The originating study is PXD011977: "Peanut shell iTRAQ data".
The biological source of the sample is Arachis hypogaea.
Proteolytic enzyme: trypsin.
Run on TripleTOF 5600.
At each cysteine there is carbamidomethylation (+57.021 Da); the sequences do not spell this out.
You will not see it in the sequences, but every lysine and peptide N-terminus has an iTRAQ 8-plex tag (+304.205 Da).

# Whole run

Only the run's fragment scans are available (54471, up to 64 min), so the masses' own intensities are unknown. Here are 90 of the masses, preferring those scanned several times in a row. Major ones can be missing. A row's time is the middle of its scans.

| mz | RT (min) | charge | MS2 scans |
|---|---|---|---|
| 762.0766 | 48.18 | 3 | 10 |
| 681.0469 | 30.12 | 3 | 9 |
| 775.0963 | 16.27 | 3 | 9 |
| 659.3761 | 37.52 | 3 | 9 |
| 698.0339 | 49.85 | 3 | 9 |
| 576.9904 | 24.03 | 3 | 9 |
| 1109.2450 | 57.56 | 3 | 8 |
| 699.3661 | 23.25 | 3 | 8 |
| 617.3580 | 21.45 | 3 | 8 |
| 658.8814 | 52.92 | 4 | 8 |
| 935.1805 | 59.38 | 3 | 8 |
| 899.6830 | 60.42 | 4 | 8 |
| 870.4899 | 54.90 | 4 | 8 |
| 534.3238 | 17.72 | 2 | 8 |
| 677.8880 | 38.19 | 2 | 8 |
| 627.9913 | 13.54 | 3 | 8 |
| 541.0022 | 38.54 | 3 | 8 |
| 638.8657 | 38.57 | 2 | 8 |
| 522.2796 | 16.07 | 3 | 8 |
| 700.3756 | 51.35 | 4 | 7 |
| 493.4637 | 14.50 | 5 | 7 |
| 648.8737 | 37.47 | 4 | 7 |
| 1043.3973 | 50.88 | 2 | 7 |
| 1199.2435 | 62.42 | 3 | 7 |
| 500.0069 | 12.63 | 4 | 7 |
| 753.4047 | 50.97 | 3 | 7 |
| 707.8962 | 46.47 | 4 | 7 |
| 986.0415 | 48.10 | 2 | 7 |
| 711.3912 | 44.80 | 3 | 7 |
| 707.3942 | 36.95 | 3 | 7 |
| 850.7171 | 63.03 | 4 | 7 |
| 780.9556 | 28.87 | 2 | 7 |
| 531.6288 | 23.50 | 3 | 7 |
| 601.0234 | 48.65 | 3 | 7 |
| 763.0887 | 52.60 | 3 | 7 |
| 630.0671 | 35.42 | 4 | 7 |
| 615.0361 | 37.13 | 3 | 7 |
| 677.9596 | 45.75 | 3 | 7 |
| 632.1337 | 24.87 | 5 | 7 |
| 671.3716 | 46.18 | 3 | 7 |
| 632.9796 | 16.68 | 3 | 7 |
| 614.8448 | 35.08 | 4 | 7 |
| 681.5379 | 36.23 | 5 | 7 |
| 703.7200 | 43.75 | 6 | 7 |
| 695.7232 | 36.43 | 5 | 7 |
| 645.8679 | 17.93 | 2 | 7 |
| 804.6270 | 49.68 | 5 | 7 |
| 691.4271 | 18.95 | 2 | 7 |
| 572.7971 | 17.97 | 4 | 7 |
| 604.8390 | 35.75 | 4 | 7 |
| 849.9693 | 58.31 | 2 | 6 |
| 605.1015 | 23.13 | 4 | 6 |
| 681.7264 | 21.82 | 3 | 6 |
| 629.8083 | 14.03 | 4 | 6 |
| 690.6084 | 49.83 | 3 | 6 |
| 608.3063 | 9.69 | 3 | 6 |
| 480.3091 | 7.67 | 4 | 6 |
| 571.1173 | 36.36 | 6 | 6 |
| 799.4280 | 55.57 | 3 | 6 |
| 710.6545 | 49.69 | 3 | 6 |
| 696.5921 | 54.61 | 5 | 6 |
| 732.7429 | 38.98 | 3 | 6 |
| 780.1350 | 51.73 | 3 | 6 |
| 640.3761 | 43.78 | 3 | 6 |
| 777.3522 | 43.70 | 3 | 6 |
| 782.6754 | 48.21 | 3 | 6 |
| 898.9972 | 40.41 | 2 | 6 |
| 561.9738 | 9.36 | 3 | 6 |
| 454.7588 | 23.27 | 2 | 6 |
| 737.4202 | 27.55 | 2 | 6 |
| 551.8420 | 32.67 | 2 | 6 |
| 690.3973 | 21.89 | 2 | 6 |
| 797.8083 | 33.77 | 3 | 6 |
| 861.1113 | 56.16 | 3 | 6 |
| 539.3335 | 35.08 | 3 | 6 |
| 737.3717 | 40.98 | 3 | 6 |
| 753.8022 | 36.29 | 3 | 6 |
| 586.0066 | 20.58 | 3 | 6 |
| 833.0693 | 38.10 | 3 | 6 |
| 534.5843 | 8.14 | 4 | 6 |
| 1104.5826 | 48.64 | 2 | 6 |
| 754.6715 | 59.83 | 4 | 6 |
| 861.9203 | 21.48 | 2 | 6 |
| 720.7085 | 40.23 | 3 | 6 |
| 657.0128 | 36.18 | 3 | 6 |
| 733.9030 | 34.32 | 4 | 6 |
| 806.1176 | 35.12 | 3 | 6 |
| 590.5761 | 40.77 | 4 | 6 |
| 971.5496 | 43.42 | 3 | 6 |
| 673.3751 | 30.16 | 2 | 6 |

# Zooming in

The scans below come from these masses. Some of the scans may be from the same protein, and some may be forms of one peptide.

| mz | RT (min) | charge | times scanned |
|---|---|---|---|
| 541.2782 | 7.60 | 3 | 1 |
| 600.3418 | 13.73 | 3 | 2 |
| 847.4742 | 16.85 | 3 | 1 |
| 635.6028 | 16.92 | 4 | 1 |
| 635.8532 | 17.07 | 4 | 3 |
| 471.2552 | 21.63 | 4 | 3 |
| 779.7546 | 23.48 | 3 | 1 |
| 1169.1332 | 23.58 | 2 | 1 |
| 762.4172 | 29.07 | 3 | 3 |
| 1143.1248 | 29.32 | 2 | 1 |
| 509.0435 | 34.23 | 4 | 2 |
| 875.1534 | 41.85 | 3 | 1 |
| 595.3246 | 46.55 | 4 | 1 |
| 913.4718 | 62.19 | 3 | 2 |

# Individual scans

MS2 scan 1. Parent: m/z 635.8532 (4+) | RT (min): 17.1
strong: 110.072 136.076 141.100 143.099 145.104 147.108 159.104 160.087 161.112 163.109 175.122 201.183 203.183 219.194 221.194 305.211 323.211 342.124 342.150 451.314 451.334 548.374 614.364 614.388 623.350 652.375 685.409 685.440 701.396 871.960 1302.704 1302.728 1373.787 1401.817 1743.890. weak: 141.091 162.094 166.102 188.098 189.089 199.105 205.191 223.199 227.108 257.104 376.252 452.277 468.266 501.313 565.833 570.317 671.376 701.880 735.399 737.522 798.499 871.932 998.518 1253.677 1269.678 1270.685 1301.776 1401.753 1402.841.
Peak identities: 451.314 [y1], 1302.704 [b6], 614.388 [y2], 701.396 [b7^2+], 136.076 [Y immonium], 623.350 [b5^2+], 305.211 [cleaved tag], 871.960 [b10^2+], 685.409 [y3], 501.313 [b3^2+], 570.317 [y7^2+], 565.833 [b4^2+], 798.499 [y4], 737.522 [b1]
Assignment: KYTEN(+0.98)GVPEDLAYK
ID confidence: 99%
Runners-up: nothing close
From: Ketol-acid reductoisomerase, chloroplastic (Ahy_A08g039902, A0A445BXM8)

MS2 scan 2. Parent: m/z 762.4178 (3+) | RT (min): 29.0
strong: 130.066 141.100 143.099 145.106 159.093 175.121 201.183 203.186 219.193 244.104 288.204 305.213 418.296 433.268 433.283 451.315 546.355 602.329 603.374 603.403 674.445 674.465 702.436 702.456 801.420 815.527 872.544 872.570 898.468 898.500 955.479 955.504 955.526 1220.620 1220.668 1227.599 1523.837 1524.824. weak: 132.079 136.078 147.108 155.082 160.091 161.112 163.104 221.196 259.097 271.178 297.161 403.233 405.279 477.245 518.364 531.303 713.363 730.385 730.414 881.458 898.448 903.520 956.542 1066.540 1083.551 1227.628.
Peak identities: 288.204 [y2], 603.374 [b3], 433.268 [b1], 159.093 [W immonium], 815.527 [b5], 955.504 [y9], 702.436 [b4], 175.121 [y1], 872.544 [b6], 898.468 [y8], 546.355 [b2], 305.213 [cleaved tag], 602.329 [y5], 1227.599 [y12], 674.445 [a4], 801.420 [y7], 271.178 [y2-NH3], 713.363 [y6-NH3], 730.385 [y6], 518.364 [a2], 155.082 [internal-GP], 403.233 [y3], 1083.551 [y10], 881.458 [y8-NH3], 1066.540 [y10-NH3], 405.279 [a1]
Assignment: QIGVIGWGSQGPAQAQN(+0.98)LR
ID confidence: 99%
Runners-up: nothing close
From: Ketol-acid reductoisomerase, chloroplastic (Ahy_A08g039902, A0A445BXM8)

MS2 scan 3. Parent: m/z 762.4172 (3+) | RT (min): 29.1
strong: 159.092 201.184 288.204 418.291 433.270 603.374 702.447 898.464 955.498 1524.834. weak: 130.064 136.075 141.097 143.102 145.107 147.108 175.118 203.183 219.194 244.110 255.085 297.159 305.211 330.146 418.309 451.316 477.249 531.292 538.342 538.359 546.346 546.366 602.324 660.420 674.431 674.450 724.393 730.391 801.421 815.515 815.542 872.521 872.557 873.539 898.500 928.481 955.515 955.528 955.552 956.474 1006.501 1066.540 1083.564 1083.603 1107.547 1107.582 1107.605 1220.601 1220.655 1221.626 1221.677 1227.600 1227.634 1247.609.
The same precursor as scan 2 and at about the same time. Shared peaks include that scan's y2, y5, y6, y7, y8, y9, y10 and y12.
Peak identities: 702.447 [b4], 288.204 [y2], 955.498 [y9], 603.374 [b3], 898.464 [y8], 159.092 [W immonium], 433.270 [b1], 872.557 [b6], 815.542 [b5], 602.324 [y5], 175.118 [y1], 305.211 [cleaved tag], 1227.600 [y12], 730.391 [y6], 674.450 [a4], 531.292 [y4], 1066.540 [y10-NH3], 801.421 [y7], 546.346 [b2], 1083.564 [y10]
Assignment: QIGVIGWGSQGPAQAQN(+0.98)LR
ID confidence: 95%
Runners-up: QIGVIGWGSQGPAQAQ(+0.98)NLR (5%)
The peaks do not settle the modification site.
From: Ketol-acid reductoisomerase, chloroplastic (Ahy_A08g039902, A0A445BXM8)

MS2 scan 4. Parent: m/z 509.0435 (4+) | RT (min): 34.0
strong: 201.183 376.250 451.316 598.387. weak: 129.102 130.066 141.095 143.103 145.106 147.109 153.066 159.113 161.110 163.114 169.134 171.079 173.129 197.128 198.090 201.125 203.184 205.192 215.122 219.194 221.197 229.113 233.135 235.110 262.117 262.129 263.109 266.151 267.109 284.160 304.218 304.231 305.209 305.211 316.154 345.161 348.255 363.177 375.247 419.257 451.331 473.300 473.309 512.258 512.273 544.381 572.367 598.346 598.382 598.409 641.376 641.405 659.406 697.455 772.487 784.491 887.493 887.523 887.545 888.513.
Peak identities: 376.250 [b1], 598.387 [y2], 451.316 [y1], 572.367 [b3], 305.211 [cleaved tag], 173.129 [internal-SL-CO], 201.125 [internal-SL], 887.523 [b6], 169.134 [internal-PV-CO], 266.151 [internal-PVS-H2O], 473.300 [b2], 697.455 [y3], 348.255 [a1], 659.406 [b4], 641.405 [b4-H2O], 512.273 [internal-PVSLD], 784.491 [y4], 284.160 [internal-PVS], 197.128 [internal-PV], 262.117 [internal-FN], 772.487 [b5], 544.381 [a3]
Assignment: APVSLDFNTSVFK
ID confidence: 99%
Runners-up: nothing close
From: Ketol-acid reductoisomerase, chloroplastic (Ahy_A08g039902, A0A445BXM8)

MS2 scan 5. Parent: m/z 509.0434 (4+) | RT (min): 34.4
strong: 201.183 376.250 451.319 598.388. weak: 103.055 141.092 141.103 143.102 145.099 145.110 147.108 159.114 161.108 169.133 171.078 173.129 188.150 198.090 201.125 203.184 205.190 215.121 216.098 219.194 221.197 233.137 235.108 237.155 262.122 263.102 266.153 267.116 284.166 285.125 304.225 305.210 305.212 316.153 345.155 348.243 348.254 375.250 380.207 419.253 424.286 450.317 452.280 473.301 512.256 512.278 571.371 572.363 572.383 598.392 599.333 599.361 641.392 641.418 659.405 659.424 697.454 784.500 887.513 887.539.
The same precursor as scan 4 and at about the same time. The peaks in common include that scan's b1, b2, b4, b6, y1, y2 and y3.
Peak identities: 376.250 [b1], 598.388 [y2], 451.319 [y1], 235.108 [internal-DF-CO], 173.129 [internal-SL-CO], 887.513 [b6], 305.212 [cleaved tag], 316.153 [internal-SLD], 697.454 [y3], 201.125 [internal-SL], 641.392 [b4-H2O], 659.405 [b4], 216.098 [internal-NT], 263.102 [internal-DF], 348.254 [a1], 473.301 [b2]
Assignment: APVSLDFNTSVFK
ID confidence: 99%
Runners-up: nothing close
From: Ketol-acid reductoisomerase, chloroplastic (Ahy_A08g039902, A0A445BXM8)

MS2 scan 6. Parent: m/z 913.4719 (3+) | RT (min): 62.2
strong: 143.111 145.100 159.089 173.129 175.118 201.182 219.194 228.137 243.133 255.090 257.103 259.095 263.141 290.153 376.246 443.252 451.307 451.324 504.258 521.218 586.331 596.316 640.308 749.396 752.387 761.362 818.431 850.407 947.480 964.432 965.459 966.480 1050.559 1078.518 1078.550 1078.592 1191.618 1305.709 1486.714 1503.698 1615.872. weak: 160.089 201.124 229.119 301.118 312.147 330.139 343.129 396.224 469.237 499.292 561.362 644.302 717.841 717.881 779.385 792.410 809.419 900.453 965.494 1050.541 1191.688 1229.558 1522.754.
Peak identities: 263.141 [y2], 965.459 [b6], 1078.550 [b7], 1191.618 [b8], 752.387 [b11-H2O^2+], 1050.559 [a7], 749.396 [b4], 596.316 [b8^2+], 443.252 [internal-SEII], 586.331 [b3], 965.494 [b15-H2O^2+], 499.292 [b2], 809.419 [b12-NH3^2+]
Assignment: GHSYSEIINESLIEAVDSLNPF
ID confidence: 70%
Runners-up: nothing close
From: Ketol-acid reductoisomerase, chloroplastic (Ahy_A08g039902, A0A445BXM8), if the peptide is right

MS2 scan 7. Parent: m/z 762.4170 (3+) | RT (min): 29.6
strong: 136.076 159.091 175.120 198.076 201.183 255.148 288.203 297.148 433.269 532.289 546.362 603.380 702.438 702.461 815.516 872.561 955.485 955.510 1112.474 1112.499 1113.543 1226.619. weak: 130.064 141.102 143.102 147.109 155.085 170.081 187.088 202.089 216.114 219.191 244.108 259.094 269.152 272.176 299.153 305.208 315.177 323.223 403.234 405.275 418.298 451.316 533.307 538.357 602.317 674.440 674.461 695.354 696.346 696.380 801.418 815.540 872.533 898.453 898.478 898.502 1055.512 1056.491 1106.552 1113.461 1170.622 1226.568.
The same precursor as scan 3. Recurring here: that scan's b5, b6, y1, y2, y5, y7, y8 and y9.
Peak identities: 288.203 [y2], 603.380 [b3], 433.269 [b1], 159.091 [W immonium], 702.438 [b4], 175.120 [y1], 872.561 [b6], 546.362 [b2], 955.485 [y9], 403.234 [y3], 898.478 [y8], 815.540 [b5], 405.275 [a1], 801.418 [y7], 602.317 [y5]
Assignment: QIGVIGWGSQGPAQAQN(+0.98)LR
ID confidence: 98%
Runners-up: nothing close
From: Ketol-acid reductoisomerase, chloroplastic (Ahy_A08g039902, A0A445BXM8)

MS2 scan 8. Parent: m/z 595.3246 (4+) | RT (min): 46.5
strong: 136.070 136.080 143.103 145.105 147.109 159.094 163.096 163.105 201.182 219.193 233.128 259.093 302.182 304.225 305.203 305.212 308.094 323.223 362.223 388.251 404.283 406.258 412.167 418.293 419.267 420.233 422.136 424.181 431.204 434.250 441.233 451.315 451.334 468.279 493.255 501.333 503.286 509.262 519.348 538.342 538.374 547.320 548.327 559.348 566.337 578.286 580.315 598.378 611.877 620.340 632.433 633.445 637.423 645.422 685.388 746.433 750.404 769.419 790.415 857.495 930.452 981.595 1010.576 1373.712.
Peak identities: none
Assignment: unknown

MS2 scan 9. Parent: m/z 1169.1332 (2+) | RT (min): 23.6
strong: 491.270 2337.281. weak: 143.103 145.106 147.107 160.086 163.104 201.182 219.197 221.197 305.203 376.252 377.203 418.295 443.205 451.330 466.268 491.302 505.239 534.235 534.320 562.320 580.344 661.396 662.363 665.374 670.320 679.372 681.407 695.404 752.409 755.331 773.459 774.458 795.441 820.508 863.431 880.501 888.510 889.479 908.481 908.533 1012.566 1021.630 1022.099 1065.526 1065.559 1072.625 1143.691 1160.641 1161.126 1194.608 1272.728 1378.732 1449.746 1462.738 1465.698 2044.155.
Peak identities: 491.270 [b2], 376.252 [b1], 562.320 [b3], 752.409 [y4], 1194.608 [y8], 774.458 [b5], 1272.728 [b10], 1065.559 [y7], 1378.732 [y10], 1072.625 [b8], 534.320 [a3], 888.510 [b6], 863.431 [y5-NH3], 1449.746 [y11]
Assignment: AN(+0.98)AVLNALAEGQQGDEK
ID confidence: 99%
Runners-up: nothing close
From: Probable 6-phosphogluconolactonase (Ahy_A08g037935, A0A445BSF3)

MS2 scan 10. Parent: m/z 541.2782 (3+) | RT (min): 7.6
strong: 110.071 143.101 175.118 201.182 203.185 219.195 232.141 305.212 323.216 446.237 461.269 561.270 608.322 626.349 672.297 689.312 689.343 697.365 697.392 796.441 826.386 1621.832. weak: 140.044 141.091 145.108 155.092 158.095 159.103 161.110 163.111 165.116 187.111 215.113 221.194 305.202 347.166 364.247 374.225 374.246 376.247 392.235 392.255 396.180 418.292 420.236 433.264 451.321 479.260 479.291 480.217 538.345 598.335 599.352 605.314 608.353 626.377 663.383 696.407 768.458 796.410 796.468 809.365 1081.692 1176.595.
Peak identities: 110.071 [H immonium], 232.141 [y2], 626.349 [b3], 461.269 [b2-H2O], 697.392 [b4], 796.441 [b5], 175.118 [y1], 446.237 [y4], 689.312 [y6], 561.270 [y5], 826.386 [y7], 1621.832 [precursor], 672.297 [y6-NH3], 305.212 [cleaved tag], 215.113 [y2-NH3], 158.095 [y1-NH3], 768.458 [a5], 1176.595 [b8], 347.166 [y3], 809.365 [y7-NH3], 364.247 [a1]
Assignment: SSFAVHQDVDGR
ID confidence: 99%
Runners-up: nothing close
From: Ketol-acid reductoisomerase, chloroplastic (Ahy_A08g039902, A0A445BXM8)

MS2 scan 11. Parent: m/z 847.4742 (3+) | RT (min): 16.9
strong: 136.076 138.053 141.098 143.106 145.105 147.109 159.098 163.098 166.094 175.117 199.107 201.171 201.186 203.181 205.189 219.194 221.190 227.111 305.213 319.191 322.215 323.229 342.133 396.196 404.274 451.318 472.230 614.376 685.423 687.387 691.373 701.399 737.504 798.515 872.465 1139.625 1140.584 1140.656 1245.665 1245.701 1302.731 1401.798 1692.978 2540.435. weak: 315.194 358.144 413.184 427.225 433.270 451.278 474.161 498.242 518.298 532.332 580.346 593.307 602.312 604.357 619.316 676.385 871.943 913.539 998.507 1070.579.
The same neutral mass as scan 1, in a different charge state and at about the same time. The peaks in common include that scan's b6, b7^2+, b10^2+, y1, y2, y3 and y4.
Peak identities: 1302.731 [b6], 451.318 [y1], 1245.701 [b5], 342.133 [internal-PED], 701.399 [b7^2+], 614.376 [y2], 1139.625 [y7], 1401.798 [b7], 305.213 [cleaved tag], 685.423 [y3], 136.076 [Y immonium], 798.515 [y4], 737.504 [b1], 871.943 [b10^2+], 913.539 [y5]
Assignment: KYTEN(+0.98)GVPEDLAYK
ID confidence: 95%
Runners-up: nothing close
From: Ketol-acid reductoisomerase, chloroplastic (Ahy_A08g039902, A0A445BXM8)

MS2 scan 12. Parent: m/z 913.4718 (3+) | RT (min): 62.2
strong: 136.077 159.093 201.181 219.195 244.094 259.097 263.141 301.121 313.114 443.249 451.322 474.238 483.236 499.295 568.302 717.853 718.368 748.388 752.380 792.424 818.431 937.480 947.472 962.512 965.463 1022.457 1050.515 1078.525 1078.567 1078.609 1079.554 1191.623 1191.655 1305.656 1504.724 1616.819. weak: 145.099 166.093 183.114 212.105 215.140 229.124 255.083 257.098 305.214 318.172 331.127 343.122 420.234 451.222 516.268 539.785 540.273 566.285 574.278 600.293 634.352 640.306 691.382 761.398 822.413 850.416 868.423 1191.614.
Peak identities: 263.141 [y2], 483.236 [b6^2+], 965.463 [b6], 1504.724 [b11-NH3], 752.380 [b11-H2O^2+], 136.077 [Y immonium], 1616.819 [b12-H2O], 1191.623 [b8], 717.853 [b10^2+], 499.295 [b2], 313.114 [internal-NES-H2O], 474.238 [b6-H2O^2+], 1078.567 [b7], 443.249 [internal-SEII], 1305.656 [b9], 305.214 [cleaved tag], 539.785 [b7^2+], 331.127 [internal-NES]
Assignment: GHSYSEIINESLIEAVDSLNPF
ID confidence: 70%
Runners-up: nothing close
From: Ketol-acid reductoisomerase, chloroplastic (Ahy_A08g039902, A0A445BXM8), if the peptide is right

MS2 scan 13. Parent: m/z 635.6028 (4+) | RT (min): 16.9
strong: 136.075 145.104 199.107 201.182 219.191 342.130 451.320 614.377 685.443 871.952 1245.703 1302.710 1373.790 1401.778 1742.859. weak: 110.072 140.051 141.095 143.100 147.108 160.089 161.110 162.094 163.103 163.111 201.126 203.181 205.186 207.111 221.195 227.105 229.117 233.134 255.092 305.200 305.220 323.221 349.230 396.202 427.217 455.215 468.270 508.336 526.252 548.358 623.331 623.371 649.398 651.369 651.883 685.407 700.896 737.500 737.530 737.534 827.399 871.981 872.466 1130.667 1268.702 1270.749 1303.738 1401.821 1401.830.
Compared with scan 1, the neutral mass is about 1.00 Da lighter. The peaks in common include scan 1's y1, y2 and y3. Moved by the same mass, divided by the ion's charge: that scan's b7^2+ to 700.896.
Peak identities: 451.320 [y1], 342.130 [internal-PED], 614.377 [y2], 136.075 [Y immonium], 685.407 [y3], 737.500 [b1], 1130.667 [b4], 700.896 [b7^2+], 651.369 [b6^2+]
Assignment: KYTENGVPEDLAYK
ID confidence: 90%
Runners-up: nothing close
From: Ketol-acid reductoisomerase, chloroplastic (Ahy_A08g039902, A0A445BXM8)

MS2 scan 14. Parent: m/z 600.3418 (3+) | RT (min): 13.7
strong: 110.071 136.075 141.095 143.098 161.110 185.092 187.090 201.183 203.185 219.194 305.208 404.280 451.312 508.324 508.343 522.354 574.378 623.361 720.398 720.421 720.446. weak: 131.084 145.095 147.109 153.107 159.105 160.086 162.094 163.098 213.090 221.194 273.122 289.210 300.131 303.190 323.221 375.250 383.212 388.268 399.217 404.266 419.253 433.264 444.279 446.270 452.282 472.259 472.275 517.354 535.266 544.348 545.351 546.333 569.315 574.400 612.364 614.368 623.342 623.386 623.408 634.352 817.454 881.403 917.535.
Peak identities: none
Assignment: unidentified

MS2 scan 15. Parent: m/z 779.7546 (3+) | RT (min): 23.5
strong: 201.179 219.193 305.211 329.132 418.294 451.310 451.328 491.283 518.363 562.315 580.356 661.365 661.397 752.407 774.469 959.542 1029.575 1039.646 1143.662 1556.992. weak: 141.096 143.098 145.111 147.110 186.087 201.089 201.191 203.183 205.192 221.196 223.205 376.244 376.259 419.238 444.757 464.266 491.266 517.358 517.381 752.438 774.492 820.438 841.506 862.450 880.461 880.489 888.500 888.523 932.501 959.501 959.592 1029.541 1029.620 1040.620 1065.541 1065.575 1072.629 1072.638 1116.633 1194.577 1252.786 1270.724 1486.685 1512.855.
Same neutral mass as scan 9, at another charge and at about the same time. Recurring here: scan 9's b1, b3, b5, b6, b8, y4 and y7.
Peak identities: 959.542 [b7], 752.407 [y4], 451.310 [y1], 491.283 [b2], 305.211 [cleaved tag], 774.469 [b5], 562.315 [b3], 580.356 [y2], 1143.662 [b9], 880.461 [y5], 1065.541 [y7], 376.244 [b1], 1194.577 [y8], 888.500 [b6], 862.450 [y5-H2O], 1072.629 [b8]
Assignment: AN(+0.98)AVLNALAEGQQGDEK
ID confidence: 99%
Runners-up: nothing close
From: Probable 6-phosphogluconolactonase (Ahy_A08g037935, A0A445BSF3)

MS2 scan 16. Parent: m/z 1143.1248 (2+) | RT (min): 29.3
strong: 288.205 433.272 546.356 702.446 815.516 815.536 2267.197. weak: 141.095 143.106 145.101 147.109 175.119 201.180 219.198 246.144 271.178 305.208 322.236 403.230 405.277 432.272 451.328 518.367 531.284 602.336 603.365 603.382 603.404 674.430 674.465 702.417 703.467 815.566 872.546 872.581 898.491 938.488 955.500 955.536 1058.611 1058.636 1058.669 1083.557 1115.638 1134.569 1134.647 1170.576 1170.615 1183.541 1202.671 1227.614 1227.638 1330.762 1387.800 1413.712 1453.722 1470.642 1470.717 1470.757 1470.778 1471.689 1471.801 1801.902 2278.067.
The same neutral mass as scan 2, in a different charge state and at about the same time. Recurring here: that scan's b6, y1, y2, y3, y5, y9, y10 and y12.
Peak identities: 288.205 [y2], 433.272 [b1], 546.356 [b2], 702.446 [b4], 815.536 [b5], 1470.717 [y14], 603.382 [b3], 175.119 [y1], 403.230 [y3], 955.500 [y9], 872.546 [b6], 1227.614 [y12], 898.491 [y8], 1330.762 [b10], 1413.712 [y13], 1115.638 [b8], 518.367 [a2], 1083.557 [y10], 271.178 [y2-NH3], 531.284 [y4], 1170.576 [y11], 1058.636 [b7], 602.336 [y5], 1202.671 [b9], 405.277 [a1]
Assignment: QIGVIGWGSQGPAQAQN(+0.98)LR
ID confidence: 99%
Runners-up: nothing close
From: Ketol-acid reductoisomerase, chloroplastic (Ahy_A08g039902, A0A445BXM8)

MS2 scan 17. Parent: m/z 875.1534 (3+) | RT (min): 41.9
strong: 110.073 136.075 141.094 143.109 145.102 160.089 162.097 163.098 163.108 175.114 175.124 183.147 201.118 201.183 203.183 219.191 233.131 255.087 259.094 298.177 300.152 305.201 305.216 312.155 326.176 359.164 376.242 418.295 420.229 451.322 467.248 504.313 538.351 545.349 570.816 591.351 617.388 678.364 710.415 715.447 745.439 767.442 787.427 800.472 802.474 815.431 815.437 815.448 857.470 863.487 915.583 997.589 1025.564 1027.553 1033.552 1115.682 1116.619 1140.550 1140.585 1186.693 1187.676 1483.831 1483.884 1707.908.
Peak identities: 110.073 [H immonium], 1140.585 [b8], 1483.831 [y15], 1025.564 [b7], 802.474 [y8], 715.447 [y7], 815.431 [b5], 591.351 [b3], 678.364 [b4], 504.313 [b2], 1186.693 [y12], 298.177 [internal-PLS], 545.349 [y5]
Assignment: AQSSHPLDPLSAAEISVAVATVR
ID confidence: 90%
Runners-up: nothing close
From: Amine oxidase (Ahy_B03g068718, A0A445AAM6)

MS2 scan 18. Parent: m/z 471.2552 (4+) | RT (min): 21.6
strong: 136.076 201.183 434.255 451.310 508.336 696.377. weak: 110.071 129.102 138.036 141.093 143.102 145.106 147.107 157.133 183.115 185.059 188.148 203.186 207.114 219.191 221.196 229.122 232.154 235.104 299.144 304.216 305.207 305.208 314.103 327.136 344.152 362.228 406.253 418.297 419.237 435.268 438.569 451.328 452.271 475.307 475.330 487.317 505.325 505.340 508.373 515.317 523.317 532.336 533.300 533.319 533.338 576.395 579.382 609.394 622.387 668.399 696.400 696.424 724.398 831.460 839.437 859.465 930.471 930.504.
Peak identities: 136.076 [Y immonium], 434.255 [b1], 508.336 [y2], 696.377 [b3], 451.310 [y1], 533.319 [b2], 839.437 [y5], 668.399 [a3], 505.325 [a2], 235.104 [internal-YA], 406.253 [a1], 930.471 [b5], 515.317 [b2-H2O], 859.465 [b4], 609.394 [y3], 724.398 [y4]
Assignment: EVYYALDDTGK
ID confidence: 99%
Runners-up: nothing close
From: Ketol-acid reductoisomerase, chloroplastic (Ahy_A08g039902, A0A445BXM8)

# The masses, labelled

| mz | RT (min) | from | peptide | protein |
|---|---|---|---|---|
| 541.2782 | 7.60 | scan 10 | SSFAVHQDVDGR | Ketol-acid reductoisomerase, chloroplastic (A0A445BXM8) |
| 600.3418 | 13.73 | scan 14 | unknown | - |
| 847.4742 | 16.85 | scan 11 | KYTEN(+0.98)GVPEDLAYK | Ketol-acid reductoisomerase, chloroplastic (A0A445BXM8) |
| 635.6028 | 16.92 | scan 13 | KYTENGVPEDLAYK | Ketol-acid reductoisomerase, chloroplastic (A0A445BXM8) |
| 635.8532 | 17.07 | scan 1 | KYTEN(+0.98)GVPEDLAYK | Ketol-acid reductoisomerase, chloroplastic (A0A445BXM8) |
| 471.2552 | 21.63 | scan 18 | EVYYALDDTGK | Ketol-acid reductoisomerase, chloroplastic (A0A445BXM8) |
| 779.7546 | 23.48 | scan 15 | AN(+0.98)AVLNALAEGQQGDEK | Probable 6-phosphogluconolactonase (A0A445BSF3) |
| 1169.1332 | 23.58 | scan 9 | AN(+0.98)AVLNALAEGQQGDEK | Probable 6-phosphogluconolactonase (A0A445BSF3) |
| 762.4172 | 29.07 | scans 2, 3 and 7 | QIGVIGWGSQGPAQAQN(+0.98)LR | Ketol-acid reductoisomerase, chloroplastic (A0A445BXM8) |
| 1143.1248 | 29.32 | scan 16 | QIGVIGWGSQGPAQAQN(+0.98)LR | Ketol-acid reductoisomerase, chloroplastic (A0A445BXM8) |
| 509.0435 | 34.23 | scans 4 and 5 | APVSLDFNTSVFK | Ketol-acid reductoisomerase, chloroplastic (A0A445BXM8) |
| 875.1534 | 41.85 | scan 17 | AQSSHPLDPLSAAEISVAVATVR | Amine oxidase (A0A445AAM6) |
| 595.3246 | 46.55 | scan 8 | unknown | - |
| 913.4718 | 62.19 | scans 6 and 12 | GHSYSEIINESLIEAVDSLNPF (uncertain) | Ketol-acid reductoisomerase, chloroplastic (A0A445BXM8), if the peptide is right |

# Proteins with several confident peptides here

- Scans 1, 2, 3, 4, 5, 7, 10, 11, 13, 16 and 18: 5 peptides of Ketol-acid reductoisomerase, chloroplastic (Ahy_A08g039902, A0A445BXM8). These scans cover residues 79-91, 124-142, 272-283, 334-347 and 368-378 of its 593 residues. Scans 6 and 12 may belong here too.